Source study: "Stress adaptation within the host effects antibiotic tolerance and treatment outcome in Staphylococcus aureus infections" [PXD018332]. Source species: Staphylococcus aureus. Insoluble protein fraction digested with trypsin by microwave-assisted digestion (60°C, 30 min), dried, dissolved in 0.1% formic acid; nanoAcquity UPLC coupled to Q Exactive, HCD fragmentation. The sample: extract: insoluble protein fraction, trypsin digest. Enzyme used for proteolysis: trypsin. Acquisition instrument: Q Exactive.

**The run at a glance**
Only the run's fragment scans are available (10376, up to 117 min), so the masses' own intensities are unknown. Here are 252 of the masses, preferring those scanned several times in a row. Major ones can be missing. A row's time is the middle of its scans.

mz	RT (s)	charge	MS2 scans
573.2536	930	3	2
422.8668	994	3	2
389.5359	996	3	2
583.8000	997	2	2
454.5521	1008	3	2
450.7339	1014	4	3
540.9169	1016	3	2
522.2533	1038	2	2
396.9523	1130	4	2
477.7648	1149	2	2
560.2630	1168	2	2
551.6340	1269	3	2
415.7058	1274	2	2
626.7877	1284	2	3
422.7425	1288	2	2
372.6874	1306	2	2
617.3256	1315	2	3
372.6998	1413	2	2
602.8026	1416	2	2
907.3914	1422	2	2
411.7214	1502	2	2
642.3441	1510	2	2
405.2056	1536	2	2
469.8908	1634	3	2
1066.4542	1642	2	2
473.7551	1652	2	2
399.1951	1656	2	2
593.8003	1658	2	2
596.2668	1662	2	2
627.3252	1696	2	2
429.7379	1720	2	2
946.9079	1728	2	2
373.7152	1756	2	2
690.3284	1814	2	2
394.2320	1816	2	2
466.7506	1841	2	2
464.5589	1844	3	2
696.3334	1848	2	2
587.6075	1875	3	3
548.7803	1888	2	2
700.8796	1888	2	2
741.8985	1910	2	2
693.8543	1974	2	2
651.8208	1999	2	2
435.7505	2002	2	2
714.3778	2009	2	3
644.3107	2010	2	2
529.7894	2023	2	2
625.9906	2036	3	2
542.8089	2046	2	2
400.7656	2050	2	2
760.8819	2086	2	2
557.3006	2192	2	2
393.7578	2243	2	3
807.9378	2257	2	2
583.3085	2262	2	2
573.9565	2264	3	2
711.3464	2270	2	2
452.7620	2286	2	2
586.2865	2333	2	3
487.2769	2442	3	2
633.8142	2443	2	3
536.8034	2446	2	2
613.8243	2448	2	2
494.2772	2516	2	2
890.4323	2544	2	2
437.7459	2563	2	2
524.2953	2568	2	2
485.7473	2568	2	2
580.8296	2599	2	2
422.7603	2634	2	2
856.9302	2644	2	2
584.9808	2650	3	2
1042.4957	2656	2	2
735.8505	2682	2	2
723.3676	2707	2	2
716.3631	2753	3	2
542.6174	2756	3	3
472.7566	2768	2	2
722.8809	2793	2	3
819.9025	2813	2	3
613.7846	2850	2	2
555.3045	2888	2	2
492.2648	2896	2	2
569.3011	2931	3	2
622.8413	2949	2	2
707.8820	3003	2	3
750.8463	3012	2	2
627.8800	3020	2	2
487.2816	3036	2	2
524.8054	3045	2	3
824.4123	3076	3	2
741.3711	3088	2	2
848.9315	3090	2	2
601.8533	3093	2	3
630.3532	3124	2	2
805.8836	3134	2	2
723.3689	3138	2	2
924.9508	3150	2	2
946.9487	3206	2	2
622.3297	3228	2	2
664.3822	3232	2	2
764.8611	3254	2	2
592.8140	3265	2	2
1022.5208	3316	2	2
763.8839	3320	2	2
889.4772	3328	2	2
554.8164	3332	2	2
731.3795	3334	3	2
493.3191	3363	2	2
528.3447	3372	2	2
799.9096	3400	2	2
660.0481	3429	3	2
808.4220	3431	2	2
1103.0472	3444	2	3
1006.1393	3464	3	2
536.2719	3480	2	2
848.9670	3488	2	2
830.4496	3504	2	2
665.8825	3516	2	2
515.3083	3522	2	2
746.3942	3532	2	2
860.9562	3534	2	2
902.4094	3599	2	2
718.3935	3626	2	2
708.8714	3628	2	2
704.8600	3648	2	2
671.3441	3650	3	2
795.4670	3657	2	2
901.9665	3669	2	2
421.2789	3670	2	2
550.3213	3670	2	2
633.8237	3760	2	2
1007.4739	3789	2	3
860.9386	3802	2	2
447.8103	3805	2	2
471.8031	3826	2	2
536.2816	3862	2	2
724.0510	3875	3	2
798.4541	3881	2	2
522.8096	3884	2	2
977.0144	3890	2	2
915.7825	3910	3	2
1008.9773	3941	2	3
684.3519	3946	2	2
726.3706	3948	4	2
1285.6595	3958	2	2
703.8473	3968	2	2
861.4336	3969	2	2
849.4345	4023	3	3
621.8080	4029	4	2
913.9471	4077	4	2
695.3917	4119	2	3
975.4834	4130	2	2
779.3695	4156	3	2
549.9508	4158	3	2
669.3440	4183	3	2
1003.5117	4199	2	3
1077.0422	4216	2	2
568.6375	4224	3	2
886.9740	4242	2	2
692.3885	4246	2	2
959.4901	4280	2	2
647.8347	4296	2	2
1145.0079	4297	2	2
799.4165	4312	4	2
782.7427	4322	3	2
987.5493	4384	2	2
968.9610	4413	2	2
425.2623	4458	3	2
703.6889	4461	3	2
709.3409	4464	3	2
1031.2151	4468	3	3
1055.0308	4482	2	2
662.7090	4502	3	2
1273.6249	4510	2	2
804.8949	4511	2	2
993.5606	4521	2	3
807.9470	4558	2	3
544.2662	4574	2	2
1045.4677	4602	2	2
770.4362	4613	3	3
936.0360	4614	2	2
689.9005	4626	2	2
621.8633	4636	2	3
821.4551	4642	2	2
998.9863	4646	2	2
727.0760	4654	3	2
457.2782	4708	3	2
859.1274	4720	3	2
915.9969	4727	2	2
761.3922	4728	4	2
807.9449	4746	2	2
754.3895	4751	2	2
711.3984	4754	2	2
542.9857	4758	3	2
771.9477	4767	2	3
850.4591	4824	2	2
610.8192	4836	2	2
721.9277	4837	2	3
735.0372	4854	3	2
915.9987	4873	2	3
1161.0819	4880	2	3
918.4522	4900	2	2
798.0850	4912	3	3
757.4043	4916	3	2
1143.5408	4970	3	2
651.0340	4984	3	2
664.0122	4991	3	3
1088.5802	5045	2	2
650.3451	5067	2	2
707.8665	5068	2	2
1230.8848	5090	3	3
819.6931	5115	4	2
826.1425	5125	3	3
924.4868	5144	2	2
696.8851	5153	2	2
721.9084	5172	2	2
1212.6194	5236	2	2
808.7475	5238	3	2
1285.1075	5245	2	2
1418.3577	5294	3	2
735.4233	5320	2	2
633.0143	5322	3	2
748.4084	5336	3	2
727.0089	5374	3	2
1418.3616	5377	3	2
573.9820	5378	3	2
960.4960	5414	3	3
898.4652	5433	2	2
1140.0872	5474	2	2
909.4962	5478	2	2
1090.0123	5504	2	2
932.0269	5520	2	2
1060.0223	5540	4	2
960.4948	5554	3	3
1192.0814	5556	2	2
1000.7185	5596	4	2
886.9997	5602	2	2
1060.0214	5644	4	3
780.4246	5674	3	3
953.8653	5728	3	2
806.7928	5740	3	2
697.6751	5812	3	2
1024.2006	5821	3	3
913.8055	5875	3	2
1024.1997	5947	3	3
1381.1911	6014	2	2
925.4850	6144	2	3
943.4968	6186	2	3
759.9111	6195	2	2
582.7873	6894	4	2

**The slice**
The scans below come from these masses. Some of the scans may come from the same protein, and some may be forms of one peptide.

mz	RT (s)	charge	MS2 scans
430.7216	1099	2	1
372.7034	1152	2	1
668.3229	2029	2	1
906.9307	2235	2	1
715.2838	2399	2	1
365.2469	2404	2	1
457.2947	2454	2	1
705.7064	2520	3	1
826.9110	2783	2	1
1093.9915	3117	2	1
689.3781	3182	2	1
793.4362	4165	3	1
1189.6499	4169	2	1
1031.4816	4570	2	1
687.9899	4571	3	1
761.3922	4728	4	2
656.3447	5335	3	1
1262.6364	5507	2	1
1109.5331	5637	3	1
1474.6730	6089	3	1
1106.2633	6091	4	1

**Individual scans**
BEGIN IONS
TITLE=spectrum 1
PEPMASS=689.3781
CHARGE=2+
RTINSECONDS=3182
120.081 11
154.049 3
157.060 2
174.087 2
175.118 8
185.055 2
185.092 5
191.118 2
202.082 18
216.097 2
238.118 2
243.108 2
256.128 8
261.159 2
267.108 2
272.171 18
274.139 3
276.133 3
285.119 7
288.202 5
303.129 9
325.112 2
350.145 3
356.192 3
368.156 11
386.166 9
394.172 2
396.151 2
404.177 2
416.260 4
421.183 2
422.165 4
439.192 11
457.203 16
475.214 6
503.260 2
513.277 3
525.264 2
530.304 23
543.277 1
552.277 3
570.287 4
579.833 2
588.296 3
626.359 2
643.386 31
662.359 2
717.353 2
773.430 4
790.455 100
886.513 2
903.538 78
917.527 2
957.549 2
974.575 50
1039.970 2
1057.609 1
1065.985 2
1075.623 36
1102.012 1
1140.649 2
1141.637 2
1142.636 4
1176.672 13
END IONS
Best candidate: SNTTAIFINQIR - fair; else SNTTALFINQIR - speculative
Leucine and isoleucine cannot be told apart here.
Peak labels (first sequence): immonium F 120.081, a(2) 174.087, y(1) 175.118, b(2)-NH3 185.055, b(2) 202.082, NT internal 216.097, NQ internal 243.108, TTA-H2O internal 256.128, IF internal 261.159, TTA internal 274.139, b(3)-H2O 285.119, y(2) 288.202, b(3) 303.129, INQ internal 356.192, b(4)-H2O 386.166, b(4) 404.177, y(3) 416.260, b(5)-H2O 457.203, b(5) 475.214, FINQ internal 503.260, y(4)-NH3 513.277, y(4) 530.304, b(6)-H2O 570.287, y(10)-H2O^2 579.833, b(6) 588.296, y(5)-NH3 626.359, y(5) 643.386, b(7)-H2O 717.353, y(6)-NH3 773.430, y(6) 790.455, y(7)-NH3 886.513, y(7) 903.538, y(8)-NH3 957.549, y(8) 974.575, y(9)-H2O 1057.609, y(9) 1075.623, y(10) 1176.672

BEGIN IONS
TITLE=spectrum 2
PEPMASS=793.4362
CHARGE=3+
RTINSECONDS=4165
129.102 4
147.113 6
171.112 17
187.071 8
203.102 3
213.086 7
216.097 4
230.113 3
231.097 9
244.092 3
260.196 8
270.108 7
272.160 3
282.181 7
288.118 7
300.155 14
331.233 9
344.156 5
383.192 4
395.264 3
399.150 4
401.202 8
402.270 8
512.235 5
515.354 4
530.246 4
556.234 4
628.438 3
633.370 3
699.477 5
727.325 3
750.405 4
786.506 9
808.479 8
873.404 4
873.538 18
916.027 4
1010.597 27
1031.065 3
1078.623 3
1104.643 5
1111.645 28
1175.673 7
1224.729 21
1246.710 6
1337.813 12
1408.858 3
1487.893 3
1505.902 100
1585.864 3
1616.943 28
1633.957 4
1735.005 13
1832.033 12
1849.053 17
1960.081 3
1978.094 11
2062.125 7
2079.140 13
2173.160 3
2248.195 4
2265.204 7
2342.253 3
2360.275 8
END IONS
Best candidate: LGETENTQPALLTHSSALLAALK - firm
Peak labels: y(1)-H2O 129.102, y(1) 147.113, b(2) 171.112, GE internal 187.071, ET-CO internal 203.102, ET-H2O internal 213.086, NT internal 216.097, TQ internal 230.113, ET internal 231.097, EN internal 244.092, y(2) 260.196, GET-H2O internal 270.108, a(3) 272.160, PAL internal 282.181, GET internal 288.118, b(3) 300.155, y(3) 331.233, NTQ internal 344.156, b(4)-H2O 383.192, PALL internal 395.264, b(4) 401.202, y(4) 402.270, b(5)-H2O 512.235, y(5) 515.354, b(5) 530.246, y(6) 628.438, PALLTH internal 633.370, y(7) 699.477, b(7)-H2O 727.325, y(8) 786.506, y(16)-H2O^2 808.479, y(9) 873.538, y(18)-H2O^2 916.027, y(10) 1010.597, y(20)-H2O^2 1031.065, y(11) 1111.645, y(12) 1224.729, y(13) 1337.813, y(14) 1408.858, y(15)-H2O 1487.893, y(15) 1505.902, y(16)-NH3 1616.943, y(16) 1633.957, y(17) 1735.005, y(18)-NH3 1832.033, y(18) 1849.053, y(19)-H2O 1960.081, y(19) 1978.094, y(20)-NH3 2062.125, y(20) 2079.140, y(22)-NH3 2248.195, y(22) 2265.204

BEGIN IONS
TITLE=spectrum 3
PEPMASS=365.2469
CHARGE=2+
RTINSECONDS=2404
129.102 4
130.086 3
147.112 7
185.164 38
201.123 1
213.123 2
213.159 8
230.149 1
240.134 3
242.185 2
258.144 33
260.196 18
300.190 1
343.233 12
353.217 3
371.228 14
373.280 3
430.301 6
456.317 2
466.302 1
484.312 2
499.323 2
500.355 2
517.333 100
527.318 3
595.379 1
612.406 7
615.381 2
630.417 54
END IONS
Best candidate: VLSGLIK - firm
Peak labels: y(1)-H2O 129.102, y(1)-NH3 130.086, y(1) 147.112, a(2) 185.164, LS internal 201.123, b(2) 213.159, LSG-H2O internal 240.134, y(2)-H2O 242.185, LSG internal 258.144, y(2) 260.196, b(3) 300.190, LSGL internal 371.228, y(3) 373.280, y(4) 430.301, y(5)-H2O 499.323, y(5) 517.333, y(6)-H2O 612.406, y(6) 630.417

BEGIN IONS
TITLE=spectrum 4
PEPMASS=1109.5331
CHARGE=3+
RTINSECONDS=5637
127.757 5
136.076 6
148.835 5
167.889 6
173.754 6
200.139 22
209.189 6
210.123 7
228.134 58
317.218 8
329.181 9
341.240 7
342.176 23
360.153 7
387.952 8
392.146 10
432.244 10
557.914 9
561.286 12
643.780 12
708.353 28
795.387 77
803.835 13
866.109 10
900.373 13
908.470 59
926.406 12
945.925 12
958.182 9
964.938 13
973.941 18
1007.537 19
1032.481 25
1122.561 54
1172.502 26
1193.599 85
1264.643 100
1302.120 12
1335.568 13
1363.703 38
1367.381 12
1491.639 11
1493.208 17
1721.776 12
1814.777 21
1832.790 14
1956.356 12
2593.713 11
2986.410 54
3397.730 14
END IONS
Best candidate: NLNPDFTMGHSLGEYSSLVAADVLSFEDAVK - good
Peak labels: immonium Y 136.076, a(2) 200.139, b(2)-H2O 210.123, b(2) 228.134, y(3) 317.218, b(3) 342.176, PDF internal 360.153, FED internal 392.146, y(4) 432.244, y(5) 561.286, y(6) 708.353, y(7) 795.387, y(8) 908.470, y(9) 1007.537, y(10) 1122.561, y(11) 1193.599, y(12) 1264.643, y(13) 1363.703, y(28)^2 1493.208, b(17)-H2O 1832.790

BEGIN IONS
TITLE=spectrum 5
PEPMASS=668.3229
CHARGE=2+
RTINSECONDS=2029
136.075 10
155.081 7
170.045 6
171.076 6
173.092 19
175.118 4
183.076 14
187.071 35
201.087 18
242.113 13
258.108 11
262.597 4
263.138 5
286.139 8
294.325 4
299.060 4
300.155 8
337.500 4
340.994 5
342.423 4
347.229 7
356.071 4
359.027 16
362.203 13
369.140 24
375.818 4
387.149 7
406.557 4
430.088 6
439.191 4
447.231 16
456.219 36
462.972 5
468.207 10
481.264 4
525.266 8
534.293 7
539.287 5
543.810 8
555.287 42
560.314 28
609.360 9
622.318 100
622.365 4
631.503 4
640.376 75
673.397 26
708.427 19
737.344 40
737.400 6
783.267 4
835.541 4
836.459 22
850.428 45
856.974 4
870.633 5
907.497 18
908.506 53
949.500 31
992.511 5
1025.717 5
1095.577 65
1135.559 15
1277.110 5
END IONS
Best candidate: EAGEVIDPYGGTK - firm
Peak labels: immonium Y 136.075, a(2) 173.092, b(2)-H2O 183.076, b(2) 201.087, b(3) 258.108, GEV internal 286.139, y(4) 362.203, b(4)-H2O 369.140, b(4) 387.149, b(5)-H2O 468.207, y(5) 525.266, y(6) 622.318, y(7) 737.344, y(8) 850.428, y(9) 949.500, y(11) 1135.559

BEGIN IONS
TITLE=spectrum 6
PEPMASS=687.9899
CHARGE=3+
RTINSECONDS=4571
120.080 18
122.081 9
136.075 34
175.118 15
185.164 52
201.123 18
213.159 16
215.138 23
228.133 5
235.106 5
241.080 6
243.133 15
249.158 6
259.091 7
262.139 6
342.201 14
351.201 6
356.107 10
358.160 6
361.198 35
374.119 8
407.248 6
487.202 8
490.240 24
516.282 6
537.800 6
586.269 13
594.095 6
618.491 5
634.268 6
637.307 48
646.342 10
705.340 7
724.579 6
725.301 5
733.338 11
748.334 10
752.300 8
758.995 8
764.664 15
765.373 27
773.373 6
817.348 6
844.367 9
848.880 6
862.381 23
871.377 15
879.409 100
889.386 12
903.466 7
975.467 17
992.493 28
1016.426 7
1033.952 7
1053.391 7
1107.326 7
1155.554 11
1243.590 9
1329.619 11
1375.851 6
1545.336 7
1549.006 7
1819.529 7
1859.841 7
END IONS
Best candidate: VIEEDFSSYINQFEWR - firm
Peak labels: immonium F 120.080, immonium Y 136.075, y(1) 175.118, a(2) 185.164, b(2) 213.159, IE-CO internal 215.138, IN internal 228.133, FS internal 235.106, EE-H2O internal 241.080, IE internal 243.133, EE internal 259.091, b(3) 342.201, EED-H2O internal 356.107, y(2) 361.198, EED internal 374.119, IEED internal 487.202, y(3) 490.240, b(5) 586.269, y(4) 637.307, a(6) 705.340, b(6) 733.338, y(5)-NH3 748.334, y(5) 765.373, y(6)-NH3 862.381, y(6) 879.409, b(8)-H2O 889.386, y(7)-NH3 975.467, y(7) 992.493, y(8) 1155.554, y(10) 1329.619

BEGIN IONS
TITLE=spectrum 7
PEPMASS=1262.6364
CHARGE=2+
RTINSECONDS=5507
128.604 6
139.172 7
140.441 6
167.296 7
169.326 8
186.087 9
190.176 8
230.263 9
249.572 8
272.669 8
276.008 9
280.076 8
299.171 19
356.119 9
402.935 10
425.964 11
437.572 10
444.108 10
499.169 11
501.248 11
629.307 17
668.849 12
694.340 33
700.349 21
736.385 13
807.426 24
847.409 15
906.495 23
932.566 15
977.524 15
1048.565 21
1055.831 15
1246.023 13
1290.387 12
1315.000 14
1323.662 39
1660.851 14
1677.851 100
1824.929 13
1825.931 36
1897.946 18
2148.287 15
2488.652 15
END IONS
Best candidate: GQLMAQAFPTGVGSMAAVLGLDFDK - firm
Peak labels: b(2) 186.087, b(3) 299.171, b(5) 501.248, b(6) 629.307, y(6) 694.340, b(7) 700.349, y(7) 807.426, b(8) 847.409, y(8) 906.495, y(9) 977.524, y(10) 1048.565, y(13) 1323.662, y(17) 1677.851, y(18) 1824.929

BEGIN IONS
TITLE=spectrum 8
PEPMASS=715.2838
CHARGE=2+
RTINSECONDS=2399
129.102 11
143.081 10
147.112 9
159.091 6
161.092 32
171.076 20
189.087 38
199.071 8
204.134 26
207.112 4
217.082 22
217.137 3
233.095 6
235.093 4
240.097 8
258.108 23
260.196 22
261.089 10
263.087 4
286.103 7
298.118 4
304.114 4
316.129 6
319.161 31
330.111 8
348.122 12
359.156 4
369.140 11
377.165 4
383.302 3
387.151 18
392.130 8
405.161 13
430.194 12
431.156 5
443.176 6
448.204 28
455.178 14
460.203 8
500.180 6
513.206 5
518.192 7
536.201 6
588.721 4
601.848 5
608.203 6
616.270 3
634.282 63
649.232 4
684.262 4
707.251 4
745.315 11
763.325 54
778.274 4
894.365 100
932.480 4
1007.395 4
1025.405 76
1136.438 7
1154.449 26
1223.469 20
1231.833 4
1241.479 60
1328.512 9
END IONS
Best candidate: TSSEMMEWEDGK - firm
Peak labels: y(1)-H2O 129.102, y(1) 147.112, immonium W 159.091, a(2) 161.092, b(2)-H2O 171.076, b(2) 189.087, SE-H2O internal 199.071, y(2) 204.134, SE internal 217.082, EM-CO internal 233.095, MM-CO internal 235.093, b(3)-H2O 258.108, EM internal 261.089, MM internal 263.087, SSE-H2O internal 286.103, EW-H2O internal 298.118, SSE internal 304.114, EW internal 316.129, y(3) 319.161, SEM-H2O internal 330.111, SEM internal 348.122, a(4) 377.165, b(4)-H2O 387.151, EMM internal 392.130, b(4) 405.161, y(4)-H2O 430.194, WED internal 431.156, y(4) 448.204, y(8)^2 513.206, b(5)-H2O 518.192, b(5) 536.201, y(5)-H2O 616.270, y(5) 634.282, b(6)-H2O 649.232, y(6)-H2O 745.315, y(6) 763.325, b(7)-H2O 778.274, y(7) 894.365, y(8)-H2O 1007.395, y(8) 1025.405, y(9)-H2O 1136.438, y(9) 1154.449, y(10)-H2O 1223.469, y(10) 1241.479, y(11) 1328.512

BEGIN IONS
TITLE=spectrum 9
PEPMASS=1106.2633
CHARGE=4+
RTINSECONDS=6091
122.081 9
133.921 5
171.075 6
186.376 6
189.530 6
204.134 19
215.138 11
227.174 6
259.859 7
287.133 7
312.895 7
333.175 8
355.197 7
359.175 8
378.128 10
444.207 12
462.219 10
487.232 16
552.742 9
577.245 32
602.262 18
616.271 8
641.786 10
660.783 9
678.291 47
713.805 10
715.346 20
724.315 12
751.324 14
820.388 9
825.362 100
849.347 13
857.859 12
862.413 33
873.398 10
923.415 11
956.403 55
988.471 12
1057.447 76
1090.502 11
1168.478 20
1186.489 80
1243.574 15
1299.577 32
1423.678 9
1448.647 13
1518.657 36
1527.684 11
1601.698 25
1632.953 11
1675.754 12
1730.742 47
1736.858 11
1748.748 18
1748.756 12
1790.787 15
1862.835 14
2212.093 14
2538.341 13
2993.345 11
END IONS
Best candidate: VGMAQDLFNNNDQATEILTSAANTLDFDILETMFTDEEGK - good
Peak labels: y(2) 204.134, LT internal 215.138, IL internal 227.174, ANT internal 287.133, y(3) 333.175, b(4) 359.175, DFD internal 378.128, y(4)-H2O 444.207, y(4) 462.219, b(5) 487.232, y(5) 577.245, b(6) 602.262, y(11)-NH3^2 641.786, y(6) 678.291, b(7) 715.346, y(7) 825.362, b(8) 862.413, y(8) 956.403, y(9) 1057.447, b(10) 1090.502, y(10)-H2O 1168.478, y(10) 1186.489, y(11) 1299.577, b(14) 1518.657, y(13) 1527.684, b(15)-H2O 1601.698, b(16)-H2O 1730.742, b(16) 1748.756, b(28)-NH3 2993.345

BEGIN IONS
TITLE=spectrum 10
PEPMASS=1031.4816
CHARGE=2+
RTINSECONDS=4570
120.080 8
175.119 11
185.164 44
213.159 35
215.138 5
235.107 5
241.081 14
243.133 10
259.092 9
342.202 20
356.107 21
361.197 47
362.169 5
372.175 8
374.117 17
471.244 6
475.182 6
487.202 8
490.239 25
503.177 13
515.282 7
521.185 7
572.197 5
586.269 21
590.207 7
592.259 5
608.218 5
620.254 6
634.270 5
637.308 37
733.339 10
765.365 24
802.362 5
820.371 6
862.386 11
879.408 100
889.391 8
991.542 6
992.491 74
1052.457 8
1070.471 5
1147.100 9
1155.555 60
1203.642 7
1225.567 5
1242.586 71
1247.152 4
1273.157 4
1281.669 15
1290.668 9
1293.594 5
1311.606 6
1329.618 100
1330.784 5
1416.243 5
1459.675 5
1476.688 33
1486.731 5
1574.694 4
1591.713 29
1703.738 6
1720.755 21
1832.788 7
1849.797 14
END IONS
The same neutral mass as scan 6, in a different charge state and at about the same time. The peaks in common include that scan's y(2), y(3), y(4), y(5), y(6), y(7), y(8) and y(10).
Best candidate: VIEEDFSSYINQFEWR - firm
Peak labels: immonium F 120.080, y(1) 175.119, a(2) 185.164, b(2) 213.159, IE-CO internal 215.138, FS internal 235.107, EE-H2O internal 241.081, IE internal 243.133, EE internal 259.092, b(3) 342.202, EED-H2O internal 356.107, y(2) 361.197, IEE internal 372.175, EED internal 374.117, b(4) 471.244, IEED internal 487.202, y(3) 490.239, EEDF internal 521.185, b(5) 586.269, y(4) 637.308, b(6) 733.339, y(5) 765.365, b(7)-H2O 802.362, b(7) 820.371, y(6)-NH3 862.386, y(6) 879.408, b(8)-H2O 889.391, y(7) 992.491, b(9)-H2O 1052.457, b(9) 1070.471, y(8) 1155.555, y(9)-NH3 1225.567, y(9) 1242.586, y(10)-H2O 1311.606, y(10) 1329.618, y(11) 1476.688, y(12)-NH3 1574.694, y(12) 1591.713, y(13)-NH3 1703.738, y(13) 1720.755, y(14) 1849.797

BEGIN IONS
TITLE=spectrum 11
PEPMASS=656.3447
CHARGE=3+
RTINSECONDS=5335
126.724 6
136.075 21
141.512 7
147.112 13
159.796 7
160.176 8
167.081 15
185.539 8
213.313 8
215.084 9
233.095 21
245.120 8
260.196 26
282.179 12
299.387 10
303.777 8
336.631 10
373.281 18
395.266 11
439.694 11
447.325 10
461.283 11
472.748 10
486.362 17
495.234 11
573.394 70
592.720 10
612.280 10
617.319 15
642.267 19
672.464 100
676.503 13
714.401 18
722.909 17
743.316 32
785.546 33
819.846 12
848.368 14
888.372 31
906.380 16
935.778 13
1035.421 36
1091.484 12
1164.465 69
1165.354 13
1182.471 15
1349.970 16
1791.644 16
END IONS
Best candidate: EMYVHTYEELVSLILK - firm
Peak labels: immonium Y 136.075, y(1) 147.112, a(2) 233.095, y(2) 260.196, y(3) 373.281, y(4) 486.362, y(5) 573.394, b(5)-H2O 642.267, y(6) 672.464, y(12)^2 722.909, b(6)-H2O 743.316, y(7) 785.546, b(7)-H2O 906.380, b(8)-H2O 1035.421, b(9)-H2O 1164.465, b(9) 1182.471

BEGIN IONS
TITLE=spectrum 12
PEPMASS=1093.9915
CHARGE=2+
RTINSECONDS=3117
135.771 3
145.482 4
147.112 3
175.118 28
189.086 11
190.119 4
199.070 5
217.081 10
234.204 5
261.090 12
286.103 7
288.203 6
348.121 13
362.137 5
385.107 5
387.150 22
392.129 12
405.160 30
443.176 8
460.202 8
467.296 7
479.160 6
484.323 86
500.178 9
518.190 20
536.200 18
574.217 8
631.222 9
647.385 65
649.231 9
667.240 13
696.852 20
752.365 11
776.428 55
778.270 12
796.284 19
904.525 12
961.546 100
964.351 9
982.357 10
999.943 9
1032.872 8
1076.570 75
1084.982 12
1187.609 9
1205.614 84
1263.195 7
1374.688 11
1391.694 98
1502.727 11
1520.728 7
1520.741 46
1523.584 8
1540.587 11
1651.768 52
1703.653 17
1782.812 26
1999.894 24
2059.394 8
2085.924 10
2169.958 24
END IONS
Compared with scan 8, the neutral mass is about 757.42 Da heavier. Shared peaks include that scan's b(2), b(4) and b(5). Moved by the same mass: scan 8's y(1) to 904.525 (y(7) here), y(2) to 961.546 (y(8) here), y(3) to 1076.570 (y(9) here), y(4) to 1205.614 (y(10) here), y(5) to 1391.694 (y(11) here).
Best candidate: TSSEMMEWEDGKEYPVIR - firm
Peak labels: y(1) 175.118, b(2) 189.086, SE-H2O internal 199.070, SE internal 217.081, EM internal 261.090, y(2) 288.203, SEM internal 348.121, b(4)-H2O 387.150, EMM internal 392.129, b(4) 405.160, y(4)-NH3 467.296, SEMM internal 479.160, y(4) 484.323, b(5)-H2O 518.190, b(5) 536.200, y(5) 647.385, b(6)-H2O 649.231, b(6) 667.240, y(12)-NH3^2 752.365, y(6) 776.428, b(7)-H2O 778.270, b(7) 796.284, y(7) 904.525, y(8) 961.546, b(8)-H2O 964.351, b(8) 982.357, y(16)^2 999.943, y(9) 1076.570, prec-H2O^2 1084.982, y(10)-H2O 1187.609, y(10) 1205.614, y(11) 1391.694, y(12)-H2O 1502.727, y(12) 1520.741, b(13) 1540.587, y(13) 1651.768, b(14) 1703.653, y(14) 1782.812, y(17) 2085.924

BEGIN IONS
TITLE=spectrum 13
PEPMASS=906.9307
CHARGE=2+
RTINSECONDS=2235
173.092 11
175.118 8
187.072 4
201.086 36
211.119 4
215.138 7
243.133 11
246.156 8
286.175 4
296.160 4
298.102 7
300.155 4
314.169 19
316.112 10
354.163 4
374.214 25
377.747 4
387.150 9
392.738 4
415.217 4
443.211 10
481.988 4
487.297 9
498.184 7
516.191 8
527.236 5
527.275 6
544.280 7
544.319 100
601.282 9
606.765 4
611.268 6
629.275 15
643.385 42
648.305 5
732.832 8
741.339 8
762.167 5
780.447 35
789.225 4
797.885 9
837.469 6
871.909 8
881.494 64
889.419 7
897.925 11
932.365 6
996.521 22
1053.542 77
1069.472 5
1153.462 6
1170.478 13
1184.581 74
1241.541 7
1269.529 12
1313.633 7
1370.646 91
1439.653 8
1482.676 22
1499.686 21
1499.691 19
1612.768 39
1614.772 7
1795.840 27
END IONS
Best candidate: AEIEGEMGDTHVGLQAR - firm
Peak labels: a(2) 173.092, y(1) 175.118, EG internal 187.072, b(2) 201.086, EI-CO internal 215.138, EI internal 243.133, y(2) 246.156, a(3) 286.175, b(3)-H2O 296.160, EGE-H2O internal 298.102, IEG internal 300.155, b(3) 314.169, EGE internal 316.112, y(3) 374.214, a(4) 415.217, b(4) 443.211, y(4) 487.297, y(10)^2 527.275, y(5) 544.319, a(6) 601.282, b(6)-H2O 611.268, b(6) 629.275, y(6) 643.385, y(12)-H2O^2 648.305, y(14)-H2O^2 741.339, y(7) 780.447, y(15)-H2O^2 797.885, y(8) 881.494, prec-H2O^2 897.925, b(9) 932.365, y(9) 996.521, y(10) 1053.542, b(11) 1170.478, y(11) 1184.581, a(12) 1241.541, b(12) 1269.529, y(12) 1313.633, y(13) 1370.646, b(14) 1439.653, y(14) 1499.691, y(15) 1612.768

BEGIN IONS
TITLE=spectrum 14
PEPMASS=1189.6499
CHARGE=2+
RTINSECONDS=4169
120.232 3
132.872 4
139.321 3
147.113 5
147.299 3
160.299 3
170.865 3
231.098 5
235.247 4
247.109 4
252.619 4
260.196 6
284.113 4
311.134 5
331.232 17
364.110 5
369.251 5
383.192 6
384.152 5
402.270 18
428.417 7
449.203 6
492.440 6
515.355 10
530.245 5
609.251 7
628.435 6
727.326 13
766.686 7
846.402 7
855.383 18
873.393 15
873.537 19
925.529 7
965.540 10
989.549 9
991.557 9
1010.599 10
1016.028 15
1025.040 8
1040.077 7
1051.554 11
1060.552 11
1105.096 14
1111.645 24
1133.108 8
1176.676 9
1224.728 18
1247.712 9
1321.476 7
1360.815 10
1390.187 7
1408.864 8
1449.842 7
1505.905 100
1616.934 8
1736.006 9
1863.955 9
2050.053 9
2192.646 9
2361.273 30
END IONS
The same neutral mass as scan 2, in a different charge state and at about the same time. Shared peaks include scan 2's y(5), y(6), y(9), y(10), y(11), y(12), y(14) and y(15).
Best candidate: LGETENTQPALLTHSSALLAALK - firm
Peak labels: y(1) 147.113, ET internal 231.098, y(2) 260.196, y(3) 331.232, ALLA internal 369.251, b(4)-H2O 383.192, y(4) 402.270, y(5) 515.355, b(5) 530.245, y(6) 628.435, b(7)-H2O 727.326, b(8)-H2O 855.383, b(8) 873.393, y(9) 873.537, y(19)^2 989.549, y(10) 1010.599, b(20)-NH3^2 1016.028, y(20)^2 1040.077, y(11) 1111.645, y(22)^2 1133.108, y(12) 1224.728, y(14) 1408.864, y(15) 1505.905, y(16)-NH3 1616.934, b(18) 1863.955

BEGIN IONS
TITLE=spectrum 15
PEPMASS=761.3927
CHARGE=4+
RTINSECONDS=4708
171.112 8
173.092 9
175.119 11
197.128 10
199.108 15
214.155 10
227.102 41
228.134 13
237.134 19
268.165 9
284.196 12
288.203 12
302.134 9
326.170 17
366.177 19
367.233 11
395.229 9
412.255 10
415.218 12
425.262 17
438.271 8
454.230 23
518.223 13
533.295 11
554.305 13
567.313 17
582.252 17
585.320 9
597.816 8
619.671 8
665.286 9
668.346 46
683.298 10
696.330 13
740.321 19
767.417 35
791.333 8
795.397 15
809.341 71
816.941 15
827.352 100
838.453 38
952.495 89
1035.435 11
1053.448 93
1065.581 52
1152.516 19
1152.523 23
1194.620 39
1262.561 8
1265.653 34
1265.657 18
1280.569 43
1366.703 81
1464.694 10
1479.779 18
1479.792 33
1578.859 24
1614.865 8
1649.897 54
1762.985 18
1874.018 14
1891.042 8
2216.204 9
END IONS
Best candidate: VHETDTGSPEVQIAVLTAEINAVNEHLR - firm
Peak labels: AV internal 171.112, TA internal 173.092, y(1) 175.119, PE-CO internal 199.108, PE internal 227.102, VQ internal 228.134, b(2) 237.134, IAV internal 284.196, y(2) 288.203, TAE internal 302.134, PEV internal 326.170, b(3) 366.177, VQIA internal 412.255, LTAE internal 415.218, y(3) 425.262, PEVQ internal 454.230, b(10)-H2O^2 518.223, y(9)^2 533.295, y(4) 554.305, PEVQI internal 567.313, b(5) 582.252, y(10)^2 597.816, b(6)-H2O 665.286, y(5) 668.346, b(6) 683.298, b(7) 740.321, y(6) 767.417, b(8)-H2O 809.341, y(15)-NH3^2 816.941, b(8) 827.352, y(7) 838.453, y(8) 952.495, b(10)-H2O 1035.435, b(10) 1053.448, y(9) 1065.581, b(11) 1152.516, y(10) 1194.620, b(12)-H2O 1262.561, y(11) 1265.657, b(12) 1280.569, y(12) 1366.703, b(14) 1464.694, y(13) 1479.792, y(14) 1578.859, y(15) 1649.897, y(16) 1762.985, y(17)-NH3 1874.018, y(17) 1891.042, y(20) 2216.204

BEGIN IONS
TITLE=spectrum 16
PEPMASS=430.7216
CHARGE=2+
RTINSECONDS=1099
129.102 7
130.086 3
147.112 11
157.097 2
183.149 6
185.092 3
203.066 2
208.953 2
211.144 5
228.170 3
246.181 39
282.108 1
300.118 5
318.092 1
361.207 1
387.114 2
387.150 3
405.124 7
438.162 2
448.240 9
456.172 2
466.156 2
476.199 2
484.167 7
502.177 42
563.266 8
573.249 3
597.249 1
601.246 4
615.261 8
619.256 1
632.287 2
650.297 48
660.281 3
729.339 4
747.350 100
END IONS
Best candidate: LPSDSDVK - firm
Peak labels: y(1)-H2O 129.102, y(1)-NH3 130.086, y(1) 147.112, PS-CO internal 157.097, a(2) 183.149, PS internal 185.092, SD internal 203.066, b(2) 211.144, y(2)-H2O 228.170, y(2) 246.181, PSD-H2O internal 282.108, PSD internal 300.118, DSD internal 318.092, y(3) 361.207, PSDS internal 387.150, SDSD internal 405.124, y(4) 448.240, PSDSD internal 502.177, y(5) 563.266, b(6)-H2O 597.249, PSDSDV internal 601.246, b(6) 615.261, y(6)-H2O 632.287, y(6) 650.297, y(7)-H2O 729.339, y(7) 747.350

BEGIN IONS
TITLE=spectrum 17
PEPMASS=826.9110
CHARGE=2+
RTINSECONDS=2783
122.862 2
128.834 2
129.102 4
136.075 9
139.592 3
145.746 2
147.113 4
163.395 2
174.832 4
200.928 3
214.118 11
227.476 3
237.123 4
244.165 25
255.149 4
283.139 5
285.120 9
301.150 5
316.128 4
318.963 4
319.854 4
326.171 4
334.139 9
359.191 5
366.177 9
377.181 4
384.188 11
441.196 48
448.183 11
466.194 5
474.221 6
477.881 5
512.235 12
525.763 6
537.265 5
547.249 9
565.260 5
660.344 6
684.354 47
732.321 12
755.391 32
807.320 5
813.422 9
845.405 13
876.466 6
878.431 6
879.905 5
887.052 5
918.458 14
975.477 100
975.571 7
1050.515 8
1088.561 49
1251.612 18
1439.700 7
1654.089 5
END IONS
Best candidate: VNSTYIGYAPIDDPK - firm
Peak labels: y(1)-H2O 129.102, immonium Y 136.075, y(1) 147.113, b(2) 214.118, y(2) 244.165, b(3)-H2O 283.139, b(3) 301.150, PID internal 326.171, y(3) 359.191, b(4)-H2O 384.188, PIDD internal 441.196, NSTY internal 466.194, y(4) 474.221, a(5) 537.265, b(5)-H2O 547.249, b(5) 565.260, y(6) 684.354, y(7) 755.391, y(8) 918.458, y(9) 975.477, y(10) 1088.561, y(11) 1251.612, y(13) 1439.700

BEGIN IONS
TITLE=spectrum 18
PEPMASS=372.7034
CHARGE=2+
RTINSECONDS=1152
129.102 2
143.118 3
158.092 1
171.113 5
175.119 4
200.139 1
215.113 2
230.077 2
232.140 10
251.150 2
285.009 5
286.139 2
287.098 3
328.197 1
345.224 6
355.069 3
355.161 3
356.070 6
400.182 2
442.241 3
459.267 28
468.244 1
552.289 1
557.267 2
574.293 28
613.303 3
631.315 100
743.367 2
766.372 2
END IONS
Best candidate: LGDNIGR - firm
Peak labels: a(2) 143.118, y(1)-NH3 158.092, b(2) 171.113, y(1) 175.119, y(2)-NH3 215.113, DN internal 230.077, y(2) 232.140, b(3) 286.139, GDN internal 287.098, y(3)-NH3 328.197, y(3) 345.224, b(4) 400.182, y(4)-NH3 442.241, y(4) 459.267, y(5)-NH3 557.267, y(5) 574.293, y(6)-H2O 613.303, y(6) 631.315

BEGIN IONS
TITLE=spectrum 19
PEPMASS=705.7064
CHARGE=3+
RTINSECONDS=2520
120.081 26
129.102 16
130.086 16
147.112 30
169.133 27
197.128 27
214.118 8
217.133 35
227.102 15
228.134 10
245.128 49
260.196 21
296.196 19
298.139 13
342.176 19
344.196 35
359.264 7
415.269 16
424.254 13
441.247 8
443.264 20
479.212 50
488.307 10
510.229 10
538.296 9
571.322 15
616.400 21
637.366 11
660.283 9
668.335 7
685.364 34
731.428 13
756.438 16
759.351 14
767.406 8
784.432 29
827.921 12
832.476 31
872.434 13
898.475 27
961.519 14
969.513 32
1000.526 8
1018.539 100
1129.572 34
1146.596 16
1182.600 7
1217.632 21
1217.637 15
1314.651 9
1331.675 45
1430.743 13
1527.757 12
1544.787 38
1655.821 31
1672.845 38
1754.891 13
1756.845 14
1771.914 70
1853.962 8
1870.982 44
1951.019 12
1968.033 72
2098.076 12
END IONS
Best candidate: FPVVQNVNAQGETDKEVIK - firm
Peak labels: immonium F 120.081, y(1)-H2O 129.102, y(1)-NH3 130.086, y(1) 147.112, PV-CO internal 169.133, PV internal 197.128, NV internal 214.118, a(2) 217.133, VQ internal 228.134, b(2) 245.128, y(2) 260.196, PVV internal 296.196, VQN internal 342.176, b(3) 344.196, y(3) 359.264, a(4) 415.269, PVVQ internal 424.254, VVQN internal 441.247, b(4) 443.264, y(4) 488.307, PVVQN internal 538.296, b(5) 571.322, y(5) 616.400, PVVQNV internal 637.366, b(6)-NH3 668.335, b(6) 685.364, y(6) 731.428, a(7) 756.438, b(7)-NH3 767.406, b(7) 784.432, y(15)-H2O^2 827.921, y(7) 832.476, b(8) 898.475, y(8) 961.519, b(9) 969.513, y(9)-H2O 1000.526, y(9) 1018.539, y(10)-NH3 1129.572, y(10) 1146.596, y(11) 1217.637, y(12)-NH3 1314.651, y(12) 1331.675, y(13) 1430.743, y(14)-NH3 1527.757, y(14) 1544.787, y(15)-NH3 1655.821, y(15) 1672.845, y(16)-NH3 1754.891, b(16) 1756.845, y(16) 1771.914, y(17)-NH3 1853.962, y(17) 1870.982, y(18) 1968.033

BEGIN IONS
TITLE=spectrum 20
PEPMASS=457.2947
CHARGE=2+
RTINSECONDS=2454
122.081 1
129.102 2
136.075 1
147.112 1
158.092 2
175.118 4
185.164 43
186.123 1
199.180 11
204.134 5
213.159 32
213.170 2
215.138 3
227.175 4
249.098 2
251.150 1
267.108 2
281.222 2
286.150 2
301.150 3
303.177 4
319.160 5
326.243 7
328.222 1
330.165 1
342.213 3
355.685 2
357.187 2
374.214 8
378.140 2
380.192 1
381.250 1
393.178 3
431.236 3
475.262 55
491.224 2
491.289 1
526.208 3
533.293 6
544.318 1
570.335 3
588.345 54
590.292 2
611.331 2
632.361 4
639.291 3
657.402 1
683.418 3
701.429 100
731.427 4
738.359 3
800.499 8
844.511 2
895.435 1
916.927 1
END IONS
Best candidate: unassigned

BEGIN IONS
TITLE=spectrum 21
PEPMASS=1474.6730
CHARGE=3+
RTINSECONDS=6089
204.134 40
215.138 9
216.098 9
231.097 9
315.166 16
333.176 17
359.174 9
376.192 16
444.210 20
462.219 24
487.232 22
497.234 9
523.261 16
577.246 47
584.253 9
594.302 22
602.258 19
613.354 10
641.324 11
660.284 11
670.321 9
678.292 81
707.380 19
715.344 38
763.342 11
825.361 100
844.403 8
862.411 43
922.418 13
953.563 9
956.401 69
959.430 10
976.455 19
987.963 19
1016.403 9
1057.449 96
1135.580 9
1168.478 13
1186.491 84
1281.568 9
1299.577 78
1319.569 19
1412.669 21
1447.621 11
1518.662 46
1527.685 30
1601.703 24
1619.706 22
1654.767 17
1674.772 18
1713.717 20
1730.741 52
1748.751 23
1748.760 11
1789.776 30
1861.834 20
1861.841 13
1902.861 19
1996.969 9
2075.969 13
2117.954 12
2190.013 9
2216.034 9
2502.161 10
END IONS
The same neutral mass as scan 9, in a different charge state and at about the same time. The peaks in common include that scan's y(5), y(6), y(7), y(8), y(9), y(10), y(11) and y(13).
Best candidate: VGMAQDLFNNNDQATEILTSAANTLDFDILETMFTDEEGK - good
Peak labels: y(2) 204.134, LT internal 215.138, NT internal 216.098, TE internal 231.097, y(3)-H2O 315.166, y(3) 333.176, b(4) 359.174, y(4)-H2O 444.210, y(4) 462.219, b(5) 487.232, y(5) 577.246, b(6)-H2O 584.253, b(6) 602.258, y(6)-H2O 660.284, y(6) 678.292, b(7) 715.344, y(7) 825.361, b(8)-H2O 844.403, b(8) 862.411, y(8) 956.401, b(9)-NH3 959.430, b(9) 976.455, y(9) 1057.449, y(10)-H2O 1168.478, y(10) 1186.491, y(11)-H2O 1281.568, y(11) 1299.577, b(12) 1319.569, y(12) 1412.669, b(13) 1447.621, b(14) 1518.662, y(13) 1527.685, b(15)-H2O 1601.703, b(15) 1619.706, b(16)-H2O 1730.741, b(16) 1748.751, y(15) 1789.776, b(17) 1861.841, y(16) 1902.861, b(19) 2075.969, y(18) 2117.954, b(21)-H2O 2216.034, b(24)-H2O 2502.161

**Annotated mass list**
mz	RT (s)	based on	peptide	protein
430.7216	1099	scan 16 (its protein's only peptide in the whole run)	LPSDSDVK	DUF4889 domain-containing protein (W8U8D2) (rests on one peptide)
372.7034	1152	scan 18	LGDNIGR	recA
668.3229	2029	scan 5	EAGEVIDPYGGTK	ptpB
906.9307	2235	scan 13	AEIEGEMGDTHVGLQAR	recA
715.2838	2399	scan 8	TSSEMMEWEDGK	rpmE2
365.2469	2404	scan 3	VLSGLIK	fabD
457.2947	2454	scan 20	unknown	-
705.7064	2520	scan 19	FPVVQNVNAQGETDKEVIK	fabD
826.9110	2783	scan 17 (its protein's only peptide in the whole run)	VNSTYIGYAPIDDPK	pbp3 (rests on one peptide)
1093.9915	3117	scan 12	TSSEMMEWEDGKEYPVIR	rpmE2
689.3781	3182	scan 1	SNTTAIFINQIR (I or L uncertain)	recA
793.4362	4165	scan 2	LGETENTQPALLTHSSALLAALK	fabD
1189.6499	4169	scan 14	LGETENTQPALLTHSSALLAALK	fabD
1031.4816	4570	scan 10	VIEEDFSSYINQFEWR	fabD
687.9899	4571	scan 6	VIEEDFSSYINQFEWR	fabD
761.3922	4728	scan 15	VHETDTGSPEVQIAVLTAEINAVNEHLR	rpsO
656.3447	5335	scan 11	EMYVHTYEELVSLILK	ptpB
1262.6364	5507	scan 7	GQLMAQAFPTGVGSMAAVLGLDFDK	fabD
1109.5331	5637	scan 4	NLNPDFTMGHSLGEYSSLVAADVLSFEDAVK	fabD
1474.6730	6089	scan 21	VGMAQDLFNNNDQATEILTSAANTLDFDILETMFTDEEGK	fabD
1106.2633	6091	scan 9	VGMAQDLFNNNDQATEILTSAANTLDFDILETMFTDEEGK	fabD

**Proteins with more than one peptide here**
- Scans 1, 13 and 18: 3 peptides of Protein RecA (recA, P68845). These scans cover residues 28-34, 152-168 and 184-195 of its 347 residues.
- Scans 2, 3, 4, 6, 7, 9, 10, 14, 19 and 21: 7 peptides of Malonyl CoA-acyl carrier protein transacylase (fabD, Q93QD4). These scans cover residues 16-109, 115-139, 205-220, 224-242 and 278-284 of its 308 residues.
- Scans 5 and 11: 2 peptides of Low molecular weight protein-tyrosine-phosphatase PtpB (ptpB, P0C5D3). These scans cover residues 105-133 of its 139 residues.
- Scans 8 and 12: 2 peptides of Large ribosomal subunit protein bL31B (rpmE2, P66195). These scans cover residues 30-47 of its 84 residues.